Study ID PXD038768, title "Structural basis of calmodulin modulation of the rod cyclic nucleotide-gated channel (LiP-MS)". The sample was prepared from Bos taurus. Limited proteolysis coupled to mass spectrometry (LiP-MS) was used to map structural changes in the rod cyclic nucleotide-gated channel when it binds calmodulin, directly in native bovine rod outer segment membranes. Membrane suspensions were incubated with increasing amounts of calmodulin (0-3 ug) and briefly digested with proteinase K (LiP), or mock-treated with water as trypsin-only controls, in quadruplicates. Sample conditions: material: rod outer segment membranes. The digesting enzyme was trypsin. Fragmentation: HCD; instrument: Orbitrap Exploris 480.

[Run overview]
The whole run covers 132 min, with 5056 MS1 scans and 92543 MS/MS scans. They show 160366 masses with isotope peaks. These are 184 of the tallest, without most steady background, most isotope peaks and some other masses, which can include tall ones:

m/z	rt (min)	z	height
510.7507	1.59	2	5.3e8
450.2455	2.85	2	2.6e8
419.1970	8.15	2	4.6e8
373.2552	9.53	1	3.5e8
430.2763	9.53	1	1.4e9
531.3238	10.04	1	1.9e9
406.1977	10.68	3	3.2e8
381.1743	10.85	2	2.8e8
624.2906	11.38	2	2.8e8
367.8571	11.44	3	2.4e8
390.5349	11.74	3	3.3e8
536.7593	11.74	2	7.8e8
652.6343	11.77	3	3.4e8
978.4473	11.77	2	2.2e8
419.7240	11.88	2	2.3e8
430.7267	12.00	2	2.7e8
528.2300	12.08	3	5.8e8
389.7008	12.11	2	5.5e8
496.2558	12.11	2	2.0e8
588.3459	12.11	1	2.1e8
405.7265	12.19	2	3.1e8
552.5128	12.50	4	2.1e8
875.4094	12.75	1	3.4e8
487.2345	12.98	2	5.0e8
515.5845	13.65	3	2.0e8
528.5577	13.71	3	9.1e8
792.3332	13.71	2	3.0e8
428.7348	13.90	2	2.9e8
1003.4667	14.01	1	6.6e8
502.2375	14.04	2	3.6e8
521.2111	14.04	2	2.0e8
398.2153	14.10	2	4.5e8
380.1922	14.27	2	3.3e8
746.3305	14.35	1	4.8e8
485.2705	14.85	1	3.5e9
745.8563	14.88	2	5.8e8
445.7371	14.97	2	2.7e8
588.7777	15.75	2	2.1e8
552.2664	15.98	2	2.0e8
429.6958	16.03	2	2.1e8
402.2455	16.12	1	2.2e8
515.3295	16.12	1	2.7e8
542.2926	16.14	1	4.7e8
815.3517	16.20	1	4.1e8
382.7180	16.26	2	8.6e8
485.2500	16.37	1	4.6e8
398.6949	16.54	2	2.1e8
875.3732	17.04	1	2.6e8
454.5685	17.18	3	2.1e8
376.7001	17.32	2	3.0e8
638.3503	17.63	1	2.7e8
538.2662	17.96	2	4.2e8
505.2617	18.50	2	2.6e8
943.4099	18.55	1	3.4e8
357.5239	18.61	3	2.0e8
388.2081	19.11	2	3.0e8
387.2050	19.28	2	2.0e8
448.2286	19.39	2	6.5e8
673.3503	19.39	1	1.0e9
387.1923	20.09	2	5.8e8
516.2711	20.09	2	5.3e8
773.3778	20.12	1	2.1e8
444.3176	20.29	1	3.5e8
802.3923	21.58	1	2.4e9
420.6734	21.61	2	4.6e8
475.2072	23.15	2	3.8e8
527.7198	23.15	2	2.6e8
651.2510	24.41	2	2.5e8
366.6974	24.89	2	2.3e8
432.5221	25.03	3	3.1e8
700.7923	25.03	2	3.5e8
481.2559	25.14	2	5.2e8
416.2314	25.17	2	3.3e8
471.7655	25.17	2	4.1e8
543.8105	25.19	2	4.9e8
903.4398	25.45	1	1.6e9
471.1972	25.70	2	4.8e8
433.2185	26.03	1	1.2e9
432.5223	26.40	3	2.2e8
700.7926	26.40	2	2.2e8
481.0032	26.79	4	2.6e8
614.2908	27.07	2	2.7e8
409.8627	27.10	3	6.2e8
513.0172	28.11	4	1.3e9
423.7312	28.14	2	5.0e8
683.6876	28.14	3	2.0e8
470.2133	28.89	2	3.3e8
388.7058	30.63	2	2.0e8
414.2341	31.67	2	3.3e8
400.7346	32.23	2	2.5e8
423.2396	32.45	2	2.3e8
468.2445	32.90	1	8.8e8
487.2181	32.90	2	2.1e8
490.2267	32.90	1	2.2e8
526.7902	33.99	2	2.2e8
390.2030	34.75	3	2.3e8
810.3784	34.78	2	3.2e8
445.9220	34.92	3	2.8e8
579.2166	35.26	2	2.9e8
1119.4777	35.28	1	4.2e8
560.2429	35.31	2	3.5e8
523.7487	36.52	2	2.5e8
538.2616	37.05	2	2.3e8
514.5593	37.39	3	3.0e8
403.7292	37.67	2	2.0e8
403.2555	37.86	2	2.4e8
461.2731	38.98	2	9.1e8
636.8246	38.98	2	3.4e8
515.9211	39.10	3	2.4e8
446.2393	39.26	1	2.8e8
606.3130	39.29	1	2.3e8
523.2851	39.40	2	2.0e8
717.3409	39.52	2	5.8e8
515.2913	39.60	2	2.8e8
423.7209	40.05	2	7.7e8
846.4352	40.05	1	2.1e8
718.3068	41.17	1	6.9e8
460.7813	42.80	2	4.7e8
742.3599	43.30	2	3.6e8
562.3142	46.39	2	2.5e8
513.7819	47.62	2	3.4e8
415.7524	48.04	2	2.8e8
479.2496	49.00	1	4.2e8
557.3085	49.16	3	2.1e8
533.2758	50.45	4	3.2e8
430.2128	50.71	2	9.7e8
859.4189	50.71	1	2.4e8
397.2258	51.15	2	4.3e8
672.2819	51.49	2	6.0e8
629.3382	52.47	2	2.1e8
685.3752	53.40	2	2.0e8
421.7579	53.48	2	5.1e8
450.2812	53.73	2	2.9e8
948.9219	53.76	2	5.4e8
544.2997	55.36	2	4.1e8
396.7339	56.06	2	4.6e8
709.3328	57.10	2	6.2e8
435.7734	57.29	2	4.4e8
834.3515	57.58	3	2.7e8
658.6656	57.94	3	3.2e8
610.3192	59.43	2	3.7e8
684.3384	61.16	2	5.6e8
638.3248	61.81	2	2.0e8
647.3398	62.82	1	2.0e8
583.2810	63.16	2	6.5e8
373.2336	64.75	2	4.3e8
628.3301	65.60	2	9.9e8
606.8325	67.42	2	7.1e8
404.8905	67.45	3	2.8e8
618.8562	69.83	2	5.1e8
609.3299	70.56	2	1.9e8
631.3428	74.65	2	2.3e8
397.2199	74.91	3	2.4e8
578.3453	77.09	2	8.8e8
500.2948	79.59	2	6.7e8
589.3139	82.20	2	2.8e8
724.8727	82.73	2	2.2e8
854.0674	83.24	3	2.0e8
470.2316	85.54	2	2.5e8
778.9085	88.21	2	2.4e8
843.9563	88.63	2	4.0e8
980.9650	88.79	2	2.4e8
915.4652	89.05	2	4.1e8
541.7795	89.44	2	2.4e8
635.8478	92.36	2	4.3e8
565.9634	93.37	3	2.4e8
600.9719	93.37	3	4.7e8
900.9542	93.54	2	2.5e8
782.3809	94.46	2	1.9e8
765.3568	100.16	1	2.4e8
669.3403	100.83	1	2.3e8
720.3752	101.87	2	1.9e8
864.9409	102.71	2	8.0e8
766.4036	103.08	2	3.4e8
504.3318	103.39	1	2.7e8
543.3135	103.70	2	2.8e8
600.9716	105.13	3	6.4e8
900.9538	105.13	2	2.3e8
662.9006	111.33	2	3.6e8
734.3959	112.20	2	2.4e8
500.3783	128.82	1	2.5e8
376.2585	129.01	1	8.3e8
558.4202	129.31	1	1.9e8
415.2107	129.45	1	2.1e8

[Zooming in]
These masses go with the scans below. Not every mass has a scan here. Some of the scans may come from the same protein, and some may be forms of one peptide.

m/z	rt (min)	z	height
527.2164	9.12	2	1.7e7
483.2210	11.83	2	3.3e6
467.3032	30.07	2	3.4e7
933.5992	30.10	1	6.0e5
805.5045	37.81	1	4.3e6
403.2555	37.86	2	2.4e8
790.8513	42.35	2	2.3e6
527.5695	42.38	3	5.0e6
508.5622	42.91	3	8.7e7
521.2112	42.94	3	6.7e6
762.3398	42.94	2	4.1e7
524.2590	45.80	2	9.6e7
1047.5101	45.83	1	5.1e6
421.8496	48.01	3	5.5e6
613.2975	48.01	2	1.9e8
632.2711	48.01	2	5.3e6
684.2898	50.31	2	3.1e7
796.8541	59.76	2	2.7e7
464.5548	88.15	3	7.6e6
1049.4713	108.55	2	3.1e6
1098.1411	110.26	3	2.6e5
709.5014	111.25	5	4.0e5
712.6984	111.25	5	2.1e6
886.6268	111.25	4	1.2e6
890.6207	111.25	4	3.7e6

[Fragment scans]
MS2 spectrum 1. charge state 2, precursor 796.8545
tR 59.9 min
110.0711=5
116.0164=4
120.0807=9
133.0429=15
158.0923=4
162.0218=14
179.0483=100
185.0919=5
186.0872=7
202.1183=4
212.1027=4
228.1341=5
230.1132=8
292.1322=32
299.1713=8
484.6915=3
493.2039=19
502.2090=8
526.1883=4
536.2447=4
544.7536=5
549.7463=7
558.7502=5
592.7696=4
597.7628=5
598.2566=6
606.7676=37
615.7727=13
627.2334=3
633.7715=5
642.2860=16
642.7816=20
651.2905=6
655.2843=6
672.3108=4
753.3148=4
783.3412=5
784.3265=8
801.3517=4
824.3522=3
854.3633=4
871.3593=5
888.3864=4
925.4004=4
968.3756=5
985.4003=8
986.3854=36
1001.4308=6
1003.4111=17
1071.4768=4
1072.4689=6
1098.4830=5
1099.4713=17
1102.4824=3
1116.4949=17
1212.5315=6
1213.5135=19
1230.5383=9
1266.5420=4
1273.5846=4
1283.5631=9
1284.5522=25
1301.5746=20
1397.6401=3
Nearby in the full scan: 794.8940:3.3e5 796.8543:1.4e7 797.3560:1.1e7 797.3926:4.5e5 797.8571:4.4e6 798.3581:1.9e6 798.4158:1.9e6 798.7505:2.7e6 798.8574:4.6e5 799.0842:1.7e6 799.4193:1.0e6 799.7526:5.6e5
Fragment annotation:
179.0483	y1
292.1322	y2
230.1132	b2
672.3108	b6
801.3517	b7
888.3864	b8
1003.4111	b9
502.2090	b9^2
1116.4949	b10
558.7502	b10^2
1230.5383	b11
615.7727	b11^2
1301.5746	b12
651.2905	b12^2
212.1027	b2-H2O
655.2843	b6-NH3
783.3412	b7-H2O
784.3265	b7-NH3
871.3593	b8-NH3
985.4003	b9-H2O
986.3854	b9-NH3
493.2039	b9-H2O^2
1098.4830	b10-H2O
1099.4713	b10-NH3
549.7463	b10-H2O^2
1212.5315	b11-H2O
1213.5135	b11-NH3
606.7676	b11-H2O^2
1283.5631	b12-H2O
1284.5522	b12-NH3
642.2860	b12-H2O^2
642.7816	b12-NH3^2
1397.6401	b13-NH3
202.1183	a2
1273.5846	a12
158.0923	internal NA-CO
186.0872	internal NA
228.1341	internal IN
299.1713	internal INA
110.0711	Imm-H
120.0807	Imm-F
133.0429	Imm-C(cam)
Putative IDs:
  QTFTGHESDINAIC[+57.0215] (prob. 0.98)
From: Guanine nucleotide-binding protein G(I)/G(S)/G(T) subunit beta-1 (GNB1, P62871)

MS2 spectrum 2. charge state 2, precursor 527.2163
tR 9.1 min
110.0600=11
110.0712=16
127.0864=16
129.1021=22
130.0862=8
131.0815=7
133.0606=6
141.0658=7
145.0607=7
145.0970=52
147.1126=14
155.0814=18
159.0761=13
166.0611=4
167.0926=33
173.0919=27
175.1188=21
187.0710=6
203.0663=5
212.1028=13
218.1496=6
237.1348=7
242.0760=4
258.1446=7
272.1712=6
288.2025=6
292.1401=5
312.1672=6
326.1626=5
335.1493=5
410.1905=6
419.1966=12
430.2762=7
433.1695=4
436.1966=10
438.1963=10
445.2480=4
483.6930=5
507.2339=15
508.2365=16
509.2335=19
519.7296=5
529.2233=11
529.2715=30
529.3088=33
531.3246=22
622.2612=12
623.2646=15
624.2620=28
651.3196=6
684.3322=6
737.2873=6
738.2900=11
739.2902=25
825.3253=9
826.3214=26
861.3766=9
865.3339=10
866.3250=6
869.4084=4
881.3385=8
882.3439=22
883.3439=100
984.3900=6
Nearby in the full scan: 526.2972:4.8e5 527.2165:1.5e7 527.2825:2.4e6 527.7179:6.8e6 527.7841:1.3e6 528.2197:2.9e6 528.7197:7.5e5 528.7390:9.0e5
Fragment annotation:
175.1188	y1
335.1493	y2
436.1966	y3
507.2339	y4
622.2612	y5
737.2873	y6
881.3385	y8
173.0919	b2
155.0814	b2-H2O
212.1028	b3-H2O
145.0970	a2
Putative IDs:
  ATGSDDATC[+57.0215]R (prob. 0.99)
From: Guanine nucleotide-binding protein G(I)/G(S)/G(T) subunit beta-1 (GNB1, P62871)

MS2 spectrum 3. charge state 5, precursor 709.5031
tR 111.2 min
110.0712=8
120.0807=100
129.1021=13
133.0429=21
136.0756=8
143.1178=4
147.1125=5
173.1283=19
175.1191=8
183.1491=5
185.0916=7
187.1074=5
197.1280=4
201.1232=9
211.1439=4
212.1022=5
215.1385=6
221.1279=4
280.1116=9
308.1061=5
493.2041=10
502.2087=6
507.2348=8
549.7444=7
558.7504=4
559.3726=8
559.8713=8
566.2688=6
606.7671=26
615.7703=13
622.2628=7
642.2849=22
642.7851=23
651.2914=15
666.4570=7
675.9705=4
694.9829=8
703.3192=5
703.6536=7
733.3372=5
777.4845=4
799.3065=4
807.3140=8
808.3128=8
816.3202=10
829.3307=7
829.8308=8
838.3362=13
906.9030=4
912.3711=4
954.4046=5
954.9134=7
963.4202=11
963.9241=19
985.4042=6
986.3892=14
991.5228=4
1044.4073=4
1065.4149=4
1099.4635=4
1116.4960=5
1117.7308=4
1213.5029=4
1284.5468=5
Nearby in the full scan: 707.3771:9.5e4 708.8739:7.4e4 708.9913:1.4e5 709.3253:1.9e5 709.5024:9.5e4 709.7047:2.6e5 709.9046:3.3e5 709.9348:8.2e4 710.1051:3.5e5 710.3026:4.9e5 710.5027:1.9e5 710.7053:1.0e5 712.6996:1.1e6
Fragment annotation:
175.1191	y1
507.2348	y4
622.2628	y5
838.3362	y16^2
985.4042	y18^2
1065.4149	y19^2
502.2087	b9^2
1116.4960	b10
558.7504	b10^2
615.7703	b11^2
651.2914	b12^2
829.3307	y16-H2O^2
829.8308	y16-NH3^2
212.1022	b2-H2O
986.3892	b9-NH3
493.2041	b9-H2O^2
1099.4635	b10-NH3
549.7444	b10-H2O^2
1213.5029	b11-NH3
606.7671	b11-H2O^2
1284.5468	b12-NH3
642.2849	b12-H2O^2
642.7851	b12-NH3^2
280.1116	internal C[+57.0215]F-CO
308.1061	internal C[+57.0215]F
110.0712	Imm-H
120.0807	Imm-F
133.0429	Imm-C(cam)
Putative IDs:
  QTFTGHESDINAIC[+57.0215]FFPNGNAFATGSDDATC[+57.0215]R with a sodium ion in place of a proton (+21.982 Da); the site is not settled (prob. 0.40)
From: Guanine nucleotide-binding protein G(I)/G(S)/G(T) subunit beta-1 (GNB1, P62871), if the peptide is right

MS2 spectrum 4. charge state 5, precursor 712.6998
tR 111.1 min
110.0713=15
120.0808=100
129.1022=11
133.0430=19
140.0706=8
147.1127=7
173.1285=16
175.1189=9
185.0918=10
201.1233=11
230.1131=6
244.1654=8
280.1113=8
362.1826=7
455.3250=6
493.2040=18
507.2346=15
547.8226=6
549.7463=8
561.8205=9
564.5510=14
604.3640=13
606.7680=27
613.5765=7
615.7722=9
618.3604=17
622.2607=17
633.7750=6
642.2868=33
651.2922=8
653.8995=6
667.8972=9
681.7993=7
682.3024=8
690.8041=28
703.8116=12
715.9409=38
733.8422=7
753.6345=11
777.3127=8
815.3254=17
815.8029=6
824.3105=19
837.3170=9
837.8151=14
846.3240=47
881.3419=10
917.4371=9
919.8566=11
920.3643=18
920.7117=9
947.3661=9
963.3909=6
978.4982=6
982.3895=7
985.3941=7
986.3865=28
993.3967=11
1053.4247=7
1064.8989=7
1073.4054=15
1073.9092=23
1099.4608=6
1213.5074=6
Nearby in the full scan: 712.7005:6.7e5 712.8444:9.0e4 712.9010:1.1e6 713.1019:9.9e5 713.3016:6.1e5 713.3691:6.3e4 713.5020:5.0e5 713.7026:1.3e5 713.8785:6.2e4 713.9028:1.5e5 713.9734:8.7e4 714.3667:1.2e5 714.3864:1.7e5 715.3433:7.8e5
Fragment annotation: none made
Putative IDs: no confident match

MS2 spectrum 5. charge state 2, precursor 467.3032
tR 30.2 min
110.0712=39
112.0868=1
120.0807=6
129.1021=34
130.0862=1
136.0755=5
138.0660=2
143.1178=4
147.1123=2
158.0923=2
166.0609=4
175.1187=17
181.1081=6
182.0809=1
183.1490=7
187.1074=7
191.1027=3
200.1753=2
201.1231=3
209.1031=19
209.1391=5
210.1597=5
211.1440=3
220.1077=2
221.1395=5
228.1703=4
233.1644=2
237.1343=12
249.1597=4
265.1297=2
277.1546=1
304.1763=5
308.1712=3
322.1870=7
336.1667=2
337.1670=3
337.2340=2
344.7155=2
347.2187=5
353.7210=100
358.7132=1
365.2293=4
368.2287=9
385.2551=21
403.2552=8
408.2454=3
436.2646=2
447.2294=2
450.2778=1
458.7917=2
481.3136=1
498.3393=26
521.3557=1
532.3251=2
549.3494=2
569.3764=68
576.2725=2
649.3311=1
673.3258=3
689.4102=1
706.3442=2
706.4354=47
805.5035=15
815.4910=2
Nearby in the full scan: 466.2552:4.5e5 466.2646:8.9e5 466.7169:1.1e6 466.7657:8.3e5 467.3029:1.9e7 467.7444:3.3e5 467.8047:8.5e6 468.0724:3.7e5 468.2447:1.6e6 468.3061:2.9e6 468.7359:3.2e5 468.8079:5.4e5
Fragment annotation:
175.1187	y1
385.2551	y3
498.3393	y4
569.3764	y5
706.4354	y6
353.7210	y6^2
805.5035	y7
403.2552	y7^2
228.1703	b2
365.2293	b3
436.2646	b4
549.3494	b5
158.0923	y1-NH3
368.2287	y3-NH3
481.3136	y4-NH3
689.4102	y6-NH3
210.1597	b2-H2O
211.1440	b2-NH3
347.2187	b3-H2O
532.3251	b5-NH3
200.1753	a2
337.2340	a3
521.3557	a5
458.7917	precursor-NH3^2
181.1081	internal HA-CO
209.1031	internal HA
209.1391	internal VH-CO
237.1343	internal VH
308.1712	internal VHA
322.1870	internal HAI
110.0712	Imm-H
112.0868	Imm-R-NH3
Putative IDs:
  KVHAIPLR (prob. 0.99)
From: Guanine nucleotide-binding protein G(I)/G(S)/G(T) subunit beta-1 (GNB1, P62871) (or a close relative)

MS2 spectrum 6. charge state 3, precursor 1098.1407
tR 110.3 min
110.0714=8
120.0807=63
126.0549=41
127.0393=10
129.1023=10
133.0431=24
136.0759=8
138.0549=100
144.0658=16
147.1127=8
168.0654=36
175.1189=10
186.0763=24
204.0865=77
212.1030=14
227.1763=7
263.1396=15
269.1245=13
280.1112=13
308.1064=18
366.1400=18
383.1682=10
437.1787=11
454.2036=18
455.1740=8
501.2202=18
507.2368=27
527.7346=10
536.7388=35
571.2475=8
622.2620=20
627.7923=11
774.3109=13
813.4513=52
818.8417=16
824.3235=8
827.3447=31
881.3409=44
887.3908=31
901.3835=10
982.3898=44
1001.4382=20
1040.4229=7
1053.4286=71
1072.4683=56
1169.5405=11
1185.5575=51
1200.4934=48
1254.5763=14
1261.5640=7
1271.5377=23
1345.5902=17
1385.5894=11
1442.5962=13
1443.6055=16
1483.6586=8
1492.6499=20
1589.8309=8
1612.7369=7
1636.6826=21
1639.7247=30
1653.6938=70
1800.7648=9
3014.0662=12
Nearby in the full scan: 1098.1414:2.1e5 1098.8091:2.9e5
Relative to scan 2, this peptide measures about 2238.98 Da heavier. Recurring here: scan 2's y1, y4, y5 and y8.
Fragment annotation:
175.1189	y1
507.2368	y4
622.2620	y5
824.3235	y7
881.3409	y8
982.3898	y9
1053.4286	y10
1200.4934	y11
1271.5377	y12
1385.5894	y13
1442.5962	y14
1653.6938	y16
827.3447	y16^2
1800.7648	y17
774.3109	b7
887.3908	b8
1001.4382	b9
501.2202	b9^2
1072.4683	b10
536.7388	b10^2
1185.5575	b11
1345.5902	b12
1492.6499	b13
1639.7247	b14
1636.6826	y16-NH3
818.8417	y16-NH3^2
527.7346	b10-H2O^2
212.1030	internal PN
269.1245	internal PNG
280.1112	internal C[+57.0215]F-CO
308.1064	internal C[+57.0215]F
383.1682	internal PNGN
454.2036	internal PNGNA
455.1740	internal C[+57.0215]FF
110.0714	Imm-H
120.0807	Imm-F
133.0431	Imm-C(cam)
1443.6055	y14 iso1
Putative IDs:
  FTGHESDINAIC[+57.0215]FFPNGNAFATGSDDATC[+57.0215]R (prob. 0.99)
From: Guanine nucleotide-binding protein G(I)/G(S)/G(T) subunit beta-1 (GNB1, P62871)

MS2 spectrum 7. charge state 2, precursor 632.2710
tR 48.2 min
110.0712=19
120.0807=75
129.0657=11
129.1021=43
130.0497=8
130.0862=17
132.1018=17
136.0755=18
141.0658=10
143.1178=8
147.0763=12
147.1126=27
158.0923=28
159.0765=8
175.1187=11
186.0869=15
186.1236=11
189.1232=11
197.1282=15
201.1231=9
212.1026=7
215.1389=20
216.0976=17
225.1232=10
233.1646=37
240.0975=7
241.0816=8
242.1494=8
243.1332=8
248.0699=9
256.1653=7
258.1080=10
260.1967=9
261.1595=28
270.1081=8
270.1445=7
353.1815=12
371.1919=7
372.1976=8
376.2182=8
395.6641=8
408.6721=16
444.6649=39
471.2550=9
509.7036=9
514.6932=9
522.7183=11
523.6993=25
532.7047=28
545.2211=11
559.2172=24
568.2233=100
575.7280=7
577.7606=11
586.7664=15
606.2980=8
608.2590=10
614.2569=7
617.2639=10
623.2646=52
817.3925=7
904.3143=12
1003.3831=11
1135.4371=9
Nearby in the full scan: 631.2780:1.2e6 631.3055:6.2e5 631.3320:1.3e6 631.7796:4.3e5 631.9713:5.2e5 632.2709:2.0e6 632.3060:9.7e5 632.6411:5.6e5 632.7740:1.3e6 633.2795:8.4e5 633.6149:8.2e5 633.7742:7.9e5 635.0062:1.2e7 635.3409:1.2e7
Fragment annotation:
147.1126	y1
376.2182	y4
904.3143	y9
1003.3831	y10
575.7280	y11^2
261.1595	b2
129.1021	y1-H2O
130.0862	y1-NH3
201.1231	y2-NH3
233.1646	a2
623.2646	precursor-H2O^2
216.0976	internal SGA
120.0807	Imm-F
Putative IDs:
  LFVSGAC[+57.0215]DASAK with a calcium ion in place of two protons (+37.947 Da); the site is not settled (prob. 0.40)
From: Guanine nucleotide-binding protein G(I)/G(S)/G(T) subunit beta-1 (GNB1, P62871), if the peptide is right

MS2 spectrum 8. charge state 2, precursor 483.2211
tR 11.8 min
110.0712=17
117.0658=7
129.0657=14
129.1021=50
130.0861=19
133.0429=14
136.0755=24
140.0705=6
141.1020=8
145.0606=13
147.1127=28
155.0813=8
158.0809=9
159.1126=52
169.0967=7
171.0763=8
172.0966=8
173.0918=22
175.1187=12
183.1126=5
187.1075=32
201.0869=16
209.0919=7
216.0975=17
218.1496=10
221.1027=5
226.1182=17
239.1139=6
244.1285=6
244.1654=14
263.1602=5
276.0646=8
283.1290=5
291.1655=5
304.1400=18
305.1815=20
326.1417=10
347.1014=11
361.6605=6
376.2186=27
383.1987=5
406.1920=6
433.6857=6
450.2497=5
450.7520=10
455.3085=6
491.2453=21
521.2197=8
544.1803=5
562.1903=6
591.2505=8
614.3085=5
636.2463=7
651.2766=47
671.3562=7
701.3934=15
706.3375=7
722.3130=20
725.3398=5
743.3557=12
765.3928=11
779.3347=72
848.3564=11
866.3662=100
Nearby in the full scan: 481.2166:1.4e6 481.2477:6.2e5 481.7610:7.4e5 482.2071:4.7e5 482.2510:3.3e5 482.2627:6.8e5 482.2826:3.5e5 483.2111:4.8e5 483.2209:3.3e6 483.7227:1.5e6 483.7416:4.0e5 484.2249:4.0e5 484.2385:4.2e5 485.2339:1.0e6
Fragment annotation:
147.1127	y1
218.1496	y2
305.1815	y3
376.2186	y4
491.2453	y5
651.2766	y6
326.1417	y6^2
722.3130	y7
361.6605	y7^2
779.3347	y8
866.3662	y9
433.6857	y9^2
187.1075	b2
244.1285	b3
129.1021	y1-H2O
130.0861	y1-NH3
848.3564	y9-H2O
169.0967	b2-H2O
226.1182	b3-H2O
159.1126	a2
117.0658	internal SG-CO
129.0657	internal GA
145.0606	internal SG
216.0975	internal SGA
276.0646	internal C[+57.0215]D
347.1014	internal AC[+57.0215]D
133.0429	Imm-C(cam)
Putative IDs:
  VSGAC[+57.0215]DASAK (prob. 0.99)
From: Guanine nucleotide-binding protein G(I)/G(S)/G(T) subunit beta-1 (GNB1, P62871)

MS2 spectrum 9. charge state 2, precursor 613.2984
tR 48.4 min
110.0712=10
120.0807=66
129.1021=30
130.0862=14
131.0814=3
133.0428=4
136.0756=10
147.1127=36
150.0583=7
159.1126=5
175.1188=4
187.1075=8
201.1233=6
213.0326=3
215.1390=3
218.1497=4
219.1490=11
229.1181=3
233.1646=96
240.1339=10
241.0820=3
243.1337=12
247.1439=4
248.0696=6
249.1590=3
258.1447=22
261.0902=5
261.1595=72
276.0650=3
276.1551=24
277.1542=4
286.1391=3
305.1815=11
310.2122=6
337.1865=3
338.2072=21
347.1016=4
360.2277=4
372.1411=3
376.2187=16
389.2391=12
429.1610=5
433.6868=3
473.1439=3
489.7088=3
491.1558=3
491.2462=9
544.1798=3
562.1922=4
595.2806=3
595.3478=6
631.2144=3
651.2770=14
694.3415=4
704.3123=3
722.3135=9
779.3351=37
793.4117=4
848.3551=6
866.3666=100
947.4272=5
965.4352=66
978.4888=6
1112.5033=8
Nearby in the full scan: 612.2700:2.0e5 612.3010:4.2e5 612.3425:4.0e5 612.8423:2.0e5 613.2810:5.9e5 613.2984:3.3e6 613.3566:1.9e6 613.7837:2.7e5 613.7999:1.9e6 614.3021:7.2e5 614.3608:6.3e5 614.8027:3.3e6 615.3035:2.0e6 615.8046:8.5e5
Against scan 8, the neutral mass is about 260.15 Da heavier. The peaks in common include that scan's y3, y4, y5, y6, y7, y8, y9 and y9^2.
Fragment annotation:
147.1127	y1
218.1497	y2
305.1815	y3
376.2187	y4
491.2462	y5
651.2770	y6
722.3135	y7
779.3351	y8
866.3666	y9
433.6868	y9^2
965.4352	y10
1112.5033	y11
261.1595	b2
360.2277	b3
129.1021	y1-H2O
130.0862	y1-NH3
201.1233	y2-NH3
848.3551	y9-H2O
947.4272	y10-H2O
233.1646	a2
159.1126	internal VS-CO
187.1075	internal VS
219.1490	internal FV-CO
247.1439	internal FV
248.0696	internal C[+57.0215]D-CO
276.0650	internal C[+57.0215]D
347.1016	internal AC[+57.0215]D
120.0807	Imm-F
133.0428	Imm-C(cam)
Putative IDs:
  LFVSGAC[+57.0215]DASAK (prob. 0.99)
From: Guanine nucleotide-binding protein G(I)/G(S)/G(T) subunit beta-1 (GNB1, P62871)

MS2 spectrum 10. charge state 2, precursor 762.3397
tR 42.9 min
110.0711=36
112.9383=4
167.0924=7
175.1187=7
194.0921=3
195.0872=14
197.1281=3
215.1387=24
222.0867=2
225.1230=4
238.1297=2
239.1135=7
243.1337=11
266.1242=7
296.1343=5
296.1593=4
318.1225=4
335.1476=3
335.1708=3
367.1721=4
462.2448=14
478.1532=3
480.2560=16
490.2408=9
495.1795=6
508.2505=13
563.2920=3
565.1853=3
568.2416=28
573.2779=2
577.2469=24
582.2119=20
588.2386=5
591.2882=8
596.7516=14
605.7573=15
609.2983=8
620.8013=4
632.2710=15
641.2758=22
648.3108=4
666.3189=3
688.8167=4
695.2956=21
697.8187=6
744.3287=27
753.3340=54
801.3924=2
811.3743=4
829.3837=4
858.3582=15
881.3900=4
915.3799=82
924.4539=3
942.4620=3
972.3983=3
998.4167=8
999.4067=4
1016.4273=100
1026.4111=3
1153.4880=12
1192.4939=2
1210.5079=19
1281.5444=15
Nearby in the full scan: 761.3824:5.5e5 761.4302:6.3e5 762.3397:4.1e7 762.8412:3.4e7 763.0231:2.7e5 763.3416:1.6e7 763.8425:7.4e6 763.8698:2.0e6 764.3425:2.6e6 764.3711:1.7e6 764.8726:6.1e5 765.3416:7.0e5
Fragment annotation:
175.1187	y1
335.1476	y2
495.1795	y3
582.2119	y4
695.2956	y5
858.3582	y6
915.3799	y7
1016.4273	y8
1153.4880	y9
577.2469	y9^2
1210.5079	y10
605.7573	y10^2
1281.5444	y11
641.2758	y11^2
697.8187	y12^2
243.1337	b2
508.2505	b5
609.2983	b6
666.3189	b7
829.3837	b8
942.4620	b9
318.1225	y2-NH3
478.1532	y3-NH3
565.1853	y4-NH3
998.4167	y8-H2O
999.4067	y8-NH3
568.2416	y9-H2O^2
1192.4939	y10-H2O
596.7516	y10-H2O^2
632.2710	y11-H2O^2
688.8167	y12-H2O^2
225.1230	b2-H2O
296.1593	b3-H2O
490.2408	b5-H2O
591.2882	b6-H2O
648.3108	b7-H2O
811.3743	b8-H2O
924.4539	b9-H2O
215.1387	a2
480.2560	a5
801.3924	a8
753.3340	precursor-H2O^2
167.0924	internal GH-CO
195.0872	internal GH
239.1135	internal HT
266.1242	internal AGH
296.1343	internal GHT
367.1721	internal AGHT
110.0711	Imm-H
Putative IDs:
  ELAGHTGYLSC[+57.0215]C[+57.0215]R (prob. 0.99)
From: Guanine nucleotide-binding protein G(I)/G(S)/G(T) subunit beta-1 (GNB1, P62871)

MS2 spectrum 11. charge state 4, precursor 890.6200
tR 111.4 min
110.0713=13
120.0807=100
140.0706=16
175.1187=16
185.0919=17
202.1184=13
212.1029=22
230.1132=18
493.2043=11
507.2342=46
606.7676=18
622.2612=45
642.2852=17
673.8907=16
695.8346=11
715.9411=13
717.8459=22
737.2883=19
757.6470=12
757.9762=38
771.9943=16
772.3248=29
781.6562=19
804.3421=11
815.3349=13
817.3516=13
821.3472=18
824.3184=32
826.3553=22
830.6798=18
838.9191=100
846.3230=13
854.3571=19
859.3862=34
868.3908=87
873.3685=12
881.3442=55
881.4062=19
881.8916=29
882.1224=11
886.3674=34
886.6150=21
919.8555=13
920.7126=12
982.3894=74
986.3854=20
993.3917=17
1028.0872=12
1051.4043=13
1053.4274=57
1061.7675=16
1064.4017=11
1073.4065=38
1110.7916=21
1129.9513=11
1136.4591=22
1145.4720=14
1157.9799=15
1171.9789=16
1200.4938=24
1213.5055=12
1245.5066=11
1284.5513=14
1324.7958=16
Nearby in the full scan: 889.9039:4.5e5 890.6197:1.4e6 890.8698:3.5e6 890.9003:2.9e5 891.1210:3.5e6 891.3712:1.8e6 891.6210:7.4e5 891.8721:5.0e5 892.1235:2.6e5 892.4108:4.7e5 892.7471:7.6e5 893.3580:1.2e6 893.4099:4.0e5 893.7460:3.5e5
Fragment annotation: none made
Putative IDs: not identified

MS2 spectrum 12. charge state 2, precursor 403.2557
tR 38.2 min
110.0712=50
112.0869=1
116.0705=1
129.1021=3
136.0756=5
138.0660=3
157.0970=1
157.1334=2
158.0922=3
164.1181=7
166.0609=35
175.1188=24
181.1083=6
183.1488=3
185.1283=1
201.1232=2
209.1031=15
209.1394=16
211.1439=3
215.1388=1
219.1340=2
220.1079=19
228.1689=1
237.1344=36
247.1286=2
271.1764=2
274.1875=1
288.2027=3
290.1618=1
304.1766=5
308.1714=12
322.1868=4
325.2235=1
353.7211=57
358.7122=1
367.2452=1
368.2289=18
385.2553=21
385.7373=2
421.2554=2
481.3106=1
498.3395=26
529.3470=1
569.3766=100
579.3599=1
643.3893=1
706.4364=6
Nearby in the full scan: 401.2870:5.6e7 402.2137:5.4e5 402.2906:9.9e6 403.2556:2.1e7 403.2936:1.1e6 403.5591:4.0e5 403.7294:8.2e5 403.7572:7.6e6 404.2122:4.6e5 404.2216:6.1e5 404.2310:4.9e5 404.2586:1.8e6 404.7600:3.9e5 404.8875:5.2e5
Relative to scan 5, this peptide measures about 128.10 Da lighter. Recurring here: that scan's y1, y3, y4, y5, y6 and y6^2. Shifted by that mass: that scan's b3 to 237.1344 (b2 here), b4 to 308.1714 (b3 here), b5 to 421.2554 (b4 here).
Fragment annotation:
175.1188	y1
288.2027	y2
385.2553	y3
498.3395	y4
569.3766	y5
706.4364	y6
353.7211	y6^2
237.1344	b2
308.1714	b3
421.2554	b4
158.0922	y1-NH3
271.1764	y2-NH3
367.2452	y3-H2O
368.2289	y3-NH3
481.3106	y4-NH3
290.1618	b3-H2O
209.1394	a2
157.1334	internal AI-CO
181.1083	internal HA-CO
183.1488	internal IP-CO
185.1283	internal AI
209.1031	internal HA
211.1439	internal IP
322.1868	internal HAI
110.0712	Imm-H
112.0869	Imm-R-NH3
Putative IDs:
  VHAIPLR (prob. 0.99)
From: Guanine nucleotide-binding protein G(I)/G(S)/G(T) subunit beta-1 (GNB1, P62871) (or a close relative)

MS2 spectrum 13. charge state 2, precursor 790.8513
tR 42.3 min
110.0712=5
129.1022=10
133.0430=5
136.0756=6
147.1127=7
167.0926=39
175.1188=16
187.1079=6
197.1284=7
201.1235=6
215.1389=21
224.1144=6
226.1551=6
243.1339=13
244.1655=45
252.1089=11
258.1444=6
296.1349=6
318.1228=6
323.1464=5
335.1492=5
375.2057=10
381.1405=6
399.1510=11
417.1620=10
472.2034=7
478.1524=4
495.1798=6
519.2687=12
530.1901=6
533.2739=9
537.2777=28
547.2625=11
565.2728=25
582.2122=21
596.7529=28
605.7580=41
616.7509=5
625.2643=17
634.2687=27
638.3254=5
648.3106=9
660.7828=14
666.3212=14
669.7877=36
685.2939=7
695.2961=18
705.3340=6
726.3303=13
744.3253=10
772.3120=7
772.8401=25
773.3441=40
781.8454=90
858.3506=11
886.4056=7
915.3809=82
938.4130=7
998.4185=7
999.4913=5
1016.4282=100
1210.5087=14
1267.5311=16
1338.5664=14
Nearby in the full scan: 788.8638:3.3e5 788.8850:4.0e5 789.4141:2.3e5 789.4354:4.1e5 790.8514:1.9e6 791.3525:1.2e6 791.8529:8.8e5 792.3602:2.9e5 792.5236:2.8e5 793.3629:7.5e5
Relative to scan 10, the neutral mass is about 57.02 Da heavier. Recurring here: that scan's b2, y1, y2, y3, y4, y5, y7 and y8. Shifted by that mass: scan 10's b5 to 565.2728, b6 to 666.3212, b8 to 886.4056, b9 to 999.4913, y9 to 1210.5087.
Fragment annotation:
175.1188	y1
335.1492	y2
495.1798	y3
582.2122	y4
695.2961	y5
915.3809	y7
1016.4282	y8
1210.5087	y9
605.7580	y9^2
1267.5311	y10
634.2687	y10^2
1338.5664	y11
669.7877	y11^2
726.3303	y12^2
243.1339	b2
565.2728	b5
666.3212	b6
886.4056	b8
999.4913	b9
318.1228	y2-NH3
478.1524	y3-NH3
998.4185	y8-H2O
596.7529	y9-H2O^2
625.2643	y10-H2O^2
660.7828	y11-H2O^2
547.2625	b5-H2O
648.3106	b6-H2O
705.3340	b7-H2O
215.1389	a2
537.2777	a5
638.3254	a6
781.8454	precursor-H2O^2
201.1235	internal LS
224.1144	internal GH[+57.0215]-CO
252.1089	internal GH[+57.0215]
296.1349	internal H[+57.0215]T
323.1464	internal AGH[+57.0215]
110.0712	Imm-H
133.0430	Imm-C(cam)
136.0756	Imm-Y
Putative IDs:
  ELAGH[+57.0215]TGYLSC[+57.0215]C[+57.0215]R (prob. 0.90)
From: Guanine nucleotide-binding protein G(I)/G(S)/G(T) subunit beta-1 (GNB1, P62871)

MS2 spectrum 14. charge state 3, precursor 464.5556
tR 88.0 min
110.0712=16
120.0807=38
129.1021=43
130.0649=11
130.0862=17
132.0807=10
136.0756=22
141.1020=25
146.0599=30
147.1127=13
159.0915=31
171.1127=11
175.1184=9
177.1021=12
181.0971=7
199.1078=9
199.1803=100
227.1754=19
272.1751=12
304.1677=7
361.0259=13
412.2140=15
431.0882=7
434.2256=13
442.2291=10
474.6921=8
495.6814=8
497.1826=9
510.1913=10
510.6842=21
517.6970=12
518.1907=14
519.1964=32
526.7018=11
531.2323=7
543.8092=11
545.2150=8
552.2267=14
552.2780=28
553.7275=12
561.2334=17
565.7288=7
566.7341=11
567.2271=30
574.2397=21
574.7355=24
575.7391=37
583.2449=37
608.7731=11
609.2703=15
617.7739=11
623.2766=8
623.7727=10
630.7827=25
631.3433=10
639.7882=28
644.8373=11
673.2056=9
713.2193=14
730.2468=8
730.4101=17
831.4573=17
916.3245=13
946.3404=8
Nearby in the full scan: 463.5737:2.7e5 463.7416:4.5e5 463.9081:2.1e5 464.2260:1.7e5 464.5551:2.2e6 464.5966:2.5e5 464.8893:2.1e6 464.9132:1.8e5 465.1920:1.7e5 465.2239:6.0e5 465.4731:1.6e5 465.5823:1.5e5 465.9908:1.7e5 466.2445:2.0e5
Fragment annotation:
147.1127	y1
526.7018	y8^2
583.2449	y9^2
639.7882	y10^2
227.1754	b2
129.1021	y1-H2O
130.0862	y1-NH3
517.6970	y8-H2O^2
518.1907	y8-NH3^2
574.2397	y9-H2O^2
574.7355	y9-NH3^2
630.7827	y10-H2O^2
199.1803	a2
136.0756	Imm-Y
159.0915	Imm-W
Putative IDs:
  LIIWDSYTTNK, carrying a calcium ion in place of two protons (+37.947 Da) at an undetermined site (prob. 0.40)
From: Guanine nucleotide-binding protein G(I)/G(S)/G(T) subunit beta-1 (GNB1, P62871) (or a close relative), if the peptide is right

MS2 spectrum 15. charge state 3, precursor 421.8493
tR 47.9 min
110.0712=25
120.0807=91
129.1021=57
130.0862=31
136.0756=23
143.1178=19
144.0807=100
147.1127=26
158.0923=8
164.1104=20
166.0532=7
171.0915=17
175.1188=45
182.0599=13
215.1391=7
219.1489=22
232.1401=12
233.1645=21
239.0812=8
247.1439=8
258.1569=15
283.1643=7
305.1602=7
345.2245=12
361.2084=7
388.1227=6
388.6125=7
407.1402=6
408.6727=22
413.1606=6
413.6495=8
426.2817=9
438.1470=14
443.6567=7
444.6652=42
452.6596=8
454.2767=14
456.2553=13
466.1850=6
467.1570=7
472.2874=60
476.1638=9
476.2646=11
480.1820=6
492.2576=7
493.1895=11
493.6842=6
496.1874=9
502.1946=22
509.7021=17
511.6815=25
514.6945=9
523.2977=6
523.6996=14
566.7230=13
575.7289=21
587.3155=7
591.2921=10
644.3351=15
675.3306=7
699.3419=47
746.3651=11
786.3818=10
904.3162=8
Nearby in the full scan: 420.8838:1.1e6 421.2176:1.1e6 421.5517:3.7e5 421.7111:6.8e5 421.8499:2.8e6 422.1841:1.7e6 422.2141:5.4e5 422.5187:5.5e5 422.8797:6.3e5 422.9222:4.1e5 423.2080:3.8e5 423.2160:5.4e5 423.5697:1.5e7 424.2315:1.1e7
Fragment annotation:
147.1127	y1
904.3162	y9
452.6596	y9^2
502.1946	y10^2
575.7289	y11^2
129.1021	y1-H2O
130.0862	y1-NH3
443.6567	y9-H2O^2
493.1895	y10-H2O^2
493.6842	y10-NH3^2
566.7230	y11-H2O^2
233.1645	a2
120.0807	Imm-F
Putative IDs:
  LFVSGAC[+57.0215]DASAK + a calcium ion in place of two protons (+37.947 Da) (site open) (prob. 0.40)
From: Guanine nucleotide-binding protein G(I)/G(S)/G(T) subunit beta-1 (GNB1, P62871), if the peptide is right

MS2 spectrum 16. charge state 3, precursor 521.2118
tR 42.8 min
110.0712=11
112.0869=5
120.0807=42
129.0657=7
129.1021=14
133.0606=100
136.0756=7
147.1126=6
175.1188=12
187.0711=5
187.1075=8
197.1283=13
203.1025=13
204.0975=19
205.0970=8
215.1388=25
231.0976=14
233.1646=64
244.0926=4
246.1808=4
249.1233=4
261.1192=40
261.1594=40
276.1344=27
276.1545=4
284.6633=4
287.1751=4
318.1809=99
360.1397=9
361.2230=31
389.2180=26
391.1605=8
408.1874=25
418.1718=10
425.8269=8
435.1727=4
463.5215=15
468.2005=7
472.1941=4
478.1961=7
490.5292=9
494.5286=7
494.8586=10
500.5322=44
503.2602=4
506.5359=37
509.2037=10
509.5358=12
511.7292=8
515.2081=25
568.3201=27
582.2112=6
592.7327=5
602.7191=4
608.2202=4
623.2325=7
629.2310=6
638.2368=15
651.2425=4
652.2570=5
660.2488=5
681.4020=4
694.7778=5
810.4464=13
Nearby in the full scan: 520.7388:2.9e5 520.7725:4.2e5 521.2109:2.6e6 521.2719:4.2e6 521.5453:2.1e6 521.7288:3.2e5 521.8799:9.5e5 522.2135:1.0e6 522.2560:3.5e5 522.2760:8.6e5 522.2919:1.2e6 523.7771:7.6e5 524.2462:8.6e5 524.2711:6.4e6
Fragment annotation: none made
Putative IDs: not identified

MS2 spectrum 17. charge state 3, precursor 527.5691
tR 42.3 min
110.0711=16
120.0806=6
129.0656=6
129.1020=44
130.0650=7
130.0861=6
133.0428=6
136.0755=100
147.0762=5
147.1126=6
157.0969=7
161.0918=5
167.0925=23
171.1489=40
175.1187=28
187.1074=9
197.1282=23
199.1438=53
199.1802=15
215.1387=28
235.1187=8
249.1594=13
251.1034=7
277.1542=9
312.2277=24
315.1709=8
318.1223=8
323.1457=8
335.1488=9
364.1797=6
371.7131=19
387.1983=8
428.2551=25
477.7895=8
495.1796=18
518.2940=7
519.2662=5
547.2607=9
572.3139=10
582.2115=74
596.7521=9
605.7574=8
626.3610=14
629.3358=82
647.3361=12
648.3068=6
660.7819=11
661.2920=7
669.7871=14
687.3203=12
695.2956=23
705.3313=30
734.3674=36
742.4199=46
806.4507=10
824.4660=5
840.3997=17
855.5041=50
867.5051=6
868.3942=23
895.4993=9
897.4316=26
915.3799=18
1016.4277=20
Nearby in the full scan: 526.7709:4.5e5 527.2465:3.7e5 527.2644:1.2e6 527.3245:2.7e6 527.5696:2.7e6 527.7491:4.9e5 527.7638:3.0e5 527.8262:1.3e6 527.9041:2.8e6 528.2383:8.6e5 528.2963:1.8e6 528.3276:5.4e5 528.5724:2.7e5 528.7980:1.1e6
The same neutral mass as scan 13, in a different charge state and at about the same time. Recurring here: scan 13's y2, y3, y4, y5, y7, y8, y9^2 and y11^2.
Fragment annotation:
175.1187	y1
335.1488	y2
495.1796	y3
582.2115	y4
695.2956	y5
915.3799	y7
1016.4277	y8
605.7574	y9^2
669.7871	y11^2
318.1223	y2-NH3
596.7521	y9-H2O^2
660.7819	y11-H2O^2
547.2607	b5-H2O
648.3068	b6-H2O
705.3313	b7-H2O
868.3942	b8-H2O
215.1387	a2
323.1457	internal AGH[+57.0215]
110.0711	Imm-H
133.0428	Imm-C(cam)
136.0755	Imm-Y
Putative IDs:
  ELAGH[+57.0215]TGYLSC[+57.0215]C[+57.0215]R (prob. 0.70)
From: Guanine nucleotide-binding protein G(I)/G(S)/G(T) subunit beta-1 (GNB1, P62871), if the peptide is right

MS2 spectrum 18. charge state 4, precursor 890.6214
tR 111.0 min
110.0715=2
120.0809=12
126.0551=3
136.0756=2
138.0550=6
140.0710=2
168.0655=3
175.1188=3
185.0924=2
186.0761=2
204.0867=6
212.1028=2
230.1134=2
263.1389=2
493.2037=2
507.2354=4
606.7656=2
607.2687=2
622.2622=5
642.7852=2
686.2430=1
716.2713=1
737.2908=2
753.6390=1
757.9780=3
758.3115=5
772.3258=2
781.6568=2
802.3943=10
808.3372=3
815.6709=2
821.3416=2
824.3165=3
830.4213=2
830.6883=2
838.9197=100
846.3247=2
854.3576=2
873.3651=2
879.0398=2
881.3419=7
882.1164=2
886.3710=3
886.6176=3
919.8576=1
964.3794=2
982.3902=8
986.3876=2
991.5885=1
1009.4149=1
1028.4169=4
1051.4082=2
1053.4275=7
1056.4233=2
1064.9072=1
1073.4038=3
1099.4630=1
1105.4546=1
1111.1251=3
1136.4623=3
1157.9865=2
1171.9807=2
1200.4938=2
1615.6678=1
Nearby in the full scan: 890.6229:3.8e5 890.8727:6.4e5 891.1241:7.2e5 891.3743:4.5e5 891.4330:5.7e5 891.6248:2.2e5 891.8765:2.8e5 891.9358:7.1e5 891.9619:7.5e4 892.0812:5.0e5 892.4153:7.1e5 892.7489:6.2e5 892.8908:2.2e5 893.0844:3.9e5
Fragment annotation: none made
Putative IDs: no confident match

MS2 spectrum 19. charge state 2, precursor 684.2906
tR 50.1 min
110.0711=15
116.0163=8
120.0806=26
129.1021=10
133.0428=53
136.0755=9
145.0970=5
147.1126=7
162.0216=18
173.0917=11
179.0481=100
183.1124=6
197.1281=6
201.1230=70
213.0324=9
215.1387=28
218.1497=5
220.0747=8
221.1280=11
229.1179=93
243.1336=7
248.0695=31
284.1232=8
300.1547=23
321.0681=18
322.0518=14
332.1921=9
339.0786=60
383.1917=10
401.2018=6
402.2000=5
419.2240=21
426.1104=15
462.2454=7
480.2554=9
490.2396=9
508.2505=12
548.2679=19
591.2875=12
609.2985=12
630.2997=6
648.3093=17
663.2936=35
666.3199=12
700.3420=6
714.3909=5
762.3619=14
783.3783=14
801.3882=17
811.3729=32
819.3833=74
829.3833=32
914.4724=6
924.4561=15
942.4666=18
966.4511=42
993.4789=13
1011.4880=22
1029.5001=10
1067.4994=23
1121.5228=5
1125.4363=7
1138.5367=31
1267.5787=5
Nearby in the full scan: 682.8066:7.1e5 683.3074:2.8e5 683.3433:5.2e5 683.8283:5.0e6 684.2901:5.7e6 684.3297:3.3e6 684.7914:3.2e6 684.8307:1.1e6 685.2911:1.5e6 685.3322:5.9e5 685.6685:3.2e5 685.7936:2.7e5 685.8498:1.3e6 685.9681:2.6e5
Against scan 10, the neutral mass is about 156.10 Da lighter. Recurring here: scan 10's b2, b5, b6, b7, b8 and b9. Moved by the same mass: that scan's y2 to 179.0481 (y1 here), y3 to 339.0786 (y2 here), y4 to 426.1104 (y3 here), y11 to 1125.4363 (y10 here).
Fragment annotation:
179.0481	y1
339.0786	y2
426.1104	y3
1125.4363	y10
243.1336	b2
508.2505	b5
609.2985	b6
666.3199	b7
829.3833	b8
942.4666	b9
1029.5001	b10
321.0681	y2-H2O
490.2396	b5-H2O
591.2875	b6-H2O
648.3093	b7-H2O
811.3729	b8-H2O
924.4561	b9-H2O
1011.4880	b10-H2O
215.1387	a2
480.2554	a5
801.3882	a8
914.4724	a9
110.0711	Imm-H
133.0428	Imm-C(cam)
136.0755	Imm-Y
Putative IDs:
  ELAGHTGYLSC[+57.0215]C[+57.0215] (prob. 0.99)
From: Guanine nucleotide-binding protein G(I)/G(S)/G(T) subunit beta-1 (GNB1, P62871)

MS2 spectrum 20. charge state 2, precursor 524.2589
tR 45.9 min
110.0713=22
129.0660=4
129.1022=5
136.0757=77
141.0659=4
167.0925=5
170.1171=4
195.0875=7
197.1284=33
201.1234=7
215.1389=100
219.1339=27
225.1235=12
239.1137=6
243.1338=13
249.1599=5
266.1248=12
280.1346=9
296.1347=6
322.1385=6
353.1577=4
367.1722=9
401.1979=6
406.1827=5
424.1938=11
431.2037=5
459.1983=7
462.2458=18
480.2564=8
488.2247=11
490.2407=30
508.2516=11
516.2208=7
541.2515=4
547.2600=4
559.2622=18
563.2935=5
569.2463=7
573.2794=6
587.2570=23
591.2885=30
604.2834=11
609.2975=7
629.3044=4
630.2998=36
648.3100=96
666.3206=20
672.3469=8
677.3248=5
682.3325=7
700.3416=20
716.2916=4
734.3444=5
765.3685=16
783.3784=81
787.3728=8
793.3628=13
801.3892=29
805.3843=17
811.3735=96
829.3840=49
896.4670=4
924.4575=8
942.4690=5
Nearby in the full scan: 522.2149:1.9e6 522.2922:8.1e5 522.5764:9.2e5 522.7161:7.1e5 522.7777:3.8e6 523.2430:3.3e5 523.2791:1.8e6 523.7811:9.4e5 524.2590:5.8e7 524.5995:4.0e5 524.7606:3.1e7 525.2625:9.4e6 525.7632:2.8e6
Relative to scan 19, the neutral mass is about 320.06 Da lighter. The peaks in common include scan 19's b2, b5, b6, b7, b8 and b9. Shifted by that mass: that scan's y10 to 805.3843 (y8 here).
Fragment annotation:
219.1339	y2
677.3248	y6
734.3444	y7
805.3843	y8
243.1338	b2
508.2516	b5
609.2975	b6
666.3206	b7
829.3840	b8
942.4690	b9
201.1234	y2-H2O
787.3728	y8-H2O
225.1235	b2-H2O
490.2407	b5-H2O
591.2885	b6-H2O
648.3100	b7-H2O
811.3735	b8-H2O
924.4575	b9-H2O
215.1389	a2
480.2564	a5
801.3892	a8
129.0660	internal AG
167.0925	internal GH-CO
195.0875	internal GH
239.1137	internal HT
266.1248	internal AGH
296.1347	internal GHT
322.1385	internal TGY
353.1577	internal GHTG
367.1722	internal AGHT
459.1983	internal HTGY
110.0713	Imm-H
136.0757	Imm-Y
Putative IDs:
  ELAGHTGYLS (prob. 0.99)
From: Guanine nucleotide-binding protein G(I)/G(S)/G(T) subunit beta-1 (GNB1, P62871)

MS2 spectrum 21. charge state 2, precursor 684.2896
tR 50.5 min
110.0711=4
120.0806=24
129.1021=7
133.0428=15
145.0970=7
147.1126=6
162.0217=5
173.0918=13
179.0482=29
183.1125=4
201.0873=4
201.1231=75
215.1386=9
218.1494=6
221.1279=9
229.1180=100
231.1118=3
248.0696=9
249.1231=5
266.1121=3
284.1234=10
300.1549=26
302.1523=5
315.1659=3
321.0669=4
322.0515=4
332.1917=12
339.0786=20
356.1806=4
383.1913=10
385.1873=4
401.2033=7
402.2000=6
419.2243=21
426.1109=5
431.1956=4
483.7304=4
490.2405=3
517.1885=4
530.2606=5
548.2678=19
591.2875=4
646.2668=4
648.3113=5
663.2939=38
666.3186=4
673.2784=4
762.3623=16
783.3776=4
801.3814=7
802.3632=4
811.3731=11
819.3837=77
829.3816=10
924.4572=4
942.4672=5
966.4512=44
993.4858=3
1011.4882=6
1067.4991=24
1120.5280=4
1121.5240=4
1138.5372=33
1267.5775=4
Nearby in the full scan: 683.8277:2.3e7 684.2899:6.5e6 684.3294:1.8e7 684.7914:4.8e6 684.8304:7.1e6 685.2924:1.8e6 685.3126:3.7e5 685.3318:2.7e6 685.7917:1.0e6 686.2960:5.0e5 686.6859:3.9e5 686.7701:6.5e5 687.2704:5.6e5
The same precursor as scan 19 and at about the same time. The peaks in common include scan 19's b7, b8, b9, y1, y2 and y3.
Fragment annotation:
179.0482	y1
339.0786	y2
426.1109	y3
666.3186	b7
829.3816	b8
942.4672	b9
321.0669	y2-H2O
490.2405	b5-H2O
591.2875	b6-H2O
648.3113	b7-H2O
811.3731	b8-H2O
924.4572	b9-H2O
1011.4882	b10-H2O
215.1386	a2
110.0711	Imm-H
133.0428	Imm-C(cam)
Putative IDs:
  ELAGHTGYLSC[+57.0215]C[+57.0215] (prob. 0.90)
From: Guanine nucleotide-binding protein G(I)/G(S)/G(T) subunit beta-1 (GNB1, P62871)

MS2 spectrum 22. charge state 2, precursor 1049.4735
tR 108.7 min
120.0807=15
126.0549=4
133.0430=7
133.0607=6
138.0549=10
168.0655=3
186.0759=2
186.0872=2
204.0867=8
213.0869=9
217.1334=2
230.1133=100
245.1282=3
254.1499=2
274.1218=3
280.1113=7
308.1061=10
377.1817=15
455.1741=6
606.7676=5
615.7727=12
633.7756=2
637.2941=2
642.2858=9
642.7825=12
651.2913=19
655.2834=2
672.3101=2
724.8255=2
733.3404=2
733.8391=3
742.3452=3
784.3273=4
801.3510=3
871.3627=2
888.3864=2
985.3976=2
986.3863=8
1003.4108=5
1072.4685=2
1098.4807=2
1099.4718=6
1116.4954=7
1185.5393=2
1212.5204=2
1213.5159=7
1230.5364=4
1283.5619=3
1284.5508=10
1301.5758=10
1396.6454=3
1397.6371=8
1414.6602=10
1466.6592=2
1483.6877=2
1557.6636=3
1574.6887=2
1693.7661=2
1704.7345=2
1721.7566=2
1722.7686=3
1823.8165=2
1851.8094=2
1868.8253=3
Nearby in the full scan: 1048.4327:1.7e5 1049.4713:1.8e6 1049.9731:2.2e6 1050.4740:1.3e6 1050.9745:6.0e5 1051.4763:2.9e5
Relative to scan 1, the neutral mass is about 505.24 Da heavier. Shared peaks include that scan's b7, b8, b9, b10, b11, b11^2, b12 and b12^2.
Fragment annotation:
133.0607	y1
230.1133	b2
377.1817	b3
672.3101	b6
801.3510	b7
888.3864	b8
1003.4108	b9
1116.4954	b10
1230.5364	b11
615.7727	b11^2
1301.5758	b12
651.2913	b12^2
1414.6602	b13
1574.6887	b14
1721.7566	b15
1868.8253	b16
213.0869	b2-NH3
655.2834	b6-NH3
784.3273	b7-NH3
871.3627	b8-NH3
985.3976	b9-H2O
986.3863	b9-NH3
1098.4807	b10-H2O
1099.4718	b10-NH3
1212.5204	b11-H2O
1213.5159	b11-NH3
606.7676	b11-H2O^2
1283.5619	b12-H2O
1284.5508	b12-NH3
642.2858	b12-H2O^2
642.7825	b12-NH3^2
1396.6454	b13-H2O
1397.6371	b13-NH3
1557.6636	b14-NH3
1704.7345	b15-NH3
1851.8094	b16-NH3
1693.7661	a15
186.0872	internal NA
217.1334	internal FP-CO
245.1282	internal FP
274.1218	internal IC[+57.0215]
280.1113	internal C[+57.0215]F-CO
308.1061	internal C[+57.0215]F
455.1741	internal C[+57.0215]FF
120.0807	Imm-F
133.0430	Imm-C(cam)
1722.7686	b15 iso1
Putative IDs:
  QTFTGHESDINAIC[+57.0215]FFPN (prob. 0.99)
From: Guanine nucleotide-binding protein G(I)/G(S)/G(T) subunit beta-1 (GNB1, P62871)

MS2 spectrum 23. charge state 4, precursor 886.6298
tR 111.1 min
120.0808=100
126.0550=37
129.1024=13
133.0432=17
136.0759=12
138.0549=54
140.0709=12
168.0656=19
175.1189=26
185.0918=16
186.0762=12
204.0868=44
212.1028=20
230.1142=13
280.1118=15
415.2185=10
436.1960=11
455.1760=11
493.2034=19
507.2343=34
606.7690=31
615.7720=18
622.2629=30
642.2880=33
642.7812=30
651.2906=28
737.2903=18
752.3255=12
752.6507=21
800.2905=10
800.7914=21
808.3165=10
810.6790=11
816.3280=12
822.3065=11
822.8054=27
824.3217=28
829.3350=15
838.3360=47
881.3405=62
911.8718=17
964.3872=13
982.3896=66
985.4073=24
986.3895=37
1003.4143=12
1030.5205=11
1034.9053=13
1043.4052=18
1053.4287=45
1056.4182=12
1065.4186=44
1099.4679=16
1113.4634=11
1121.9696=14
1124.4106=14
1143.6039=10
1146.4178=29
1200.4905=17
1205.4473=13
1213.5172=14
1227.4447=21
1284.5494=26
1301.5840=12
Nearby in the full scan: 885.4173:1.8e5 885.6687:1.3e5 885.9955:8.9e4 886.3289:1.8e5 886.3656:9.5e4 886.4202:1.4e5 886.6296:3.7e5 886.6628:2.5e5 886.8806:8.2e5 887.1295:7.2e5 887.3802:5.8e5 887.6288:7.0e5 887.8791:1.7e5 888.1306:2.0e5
Fragment annotation: none made
Putative IDs: unassigned

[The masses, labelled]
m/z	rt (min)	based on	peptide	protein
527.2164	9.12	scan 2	ATGSDDATC[+57.0215]R	GNB1
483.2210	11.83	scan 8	VSGAC[+57.0215]DASAK	GNB1
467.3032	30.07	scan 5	KVHAIPLR	GNB1 (or a close relative)
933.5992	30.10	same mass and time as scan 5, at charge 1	KVHAIPLR	GNB1 (or a close relative)
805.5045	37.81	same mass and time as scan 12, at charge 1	VHAIPLR	GNB1 (or a close relative)
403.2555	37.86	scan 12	VHAIPLR	GNB1 (or a close relative)
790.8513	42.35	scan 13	ELAGH[+57.0215]TGYLSC[+57.0215]C[+57.0215]R	GNB1
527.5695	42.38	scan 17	ELAGH[+57.0215]TGYLSC[+57.0215]C[+57.0215]R (uncertain)	GNB1, if the peptide is right
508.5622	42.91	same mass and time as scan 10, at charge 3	ELAGHTGYLSC[+57.0215]C[+57.0215]R	GNB1
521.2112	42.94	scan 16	unknown	-
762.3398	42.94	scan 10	ELAGHTGYLSC[+57.0215]C[+57.0215]R	GNB1
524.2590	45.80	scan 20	ELAGHTGYLS	GNB1
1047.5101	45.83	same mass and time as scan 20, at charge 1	ELAGHTGYLS	GNB1
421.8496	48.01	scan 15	LFVSGAC[+57.0215]DASAK, carrying a calcium ion in place of two protons (+37.947 Da) at an undetermined site (only a guess)	GNB1, if the peptide is right
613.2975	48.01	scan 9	LFVSGAC[+57.0215]DASAK	GNB1
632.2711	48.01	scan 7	LFVSGAC[+57.0215]DASAK with a calcium ion in place of two protons (+37.947 Da); the site is not settled (only a guess)	GNB1, if the peptide is right
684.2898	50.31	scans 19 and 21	ELAGHTGYLSC[+57.0215]C[+57.0215]	GNB1
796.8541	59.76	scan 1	QTFTGHESDINAIC[+57.0215]	GNB1
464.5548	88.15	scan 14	LIIWDSYTTNK + a calcium ion in place of two protons (+37.947 Da) (site open) (only a guess)	GNB1 (or a close relative), if the peptide is right
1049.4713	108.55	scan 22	QTFTGHESDINAIC[+57.0215]FFPN	GNB1
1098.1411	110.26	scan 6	FTGHESDINAIC[+57.0215]FFPNGNAFATGSDDATC[+57.0215]R	GNB1
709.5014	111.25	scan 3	QTFTGHESDINAIC[+57.0215]FFPNGNAFATGSDDATC[+57.0215]R and a sodium ion in place of a proton (+21.982 Da), position not fixed by the fragments (only a guess)	GNB1, if the peptide is right
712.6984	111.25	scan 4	unknown	-
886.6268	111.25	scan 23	unknown	-
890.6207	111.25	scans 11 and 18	unknown	-

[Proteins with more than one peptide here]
- Scans 1, 2, 5, 6, 8, 9, 10, 12, 13, 19, 20, 21 and 22: 11 peptides of Guanine nucleotide-binding protein G(I)/G(S)/G(T) subunit beta-1 (GNB1, P62871). These scans cover residues 89-96, 138-150, 198-209 and 220-251 of its 340 residues. 2 of the peptides could also come from a close relative. Scans 3, 7, 14, 15 and 17 may belong here too.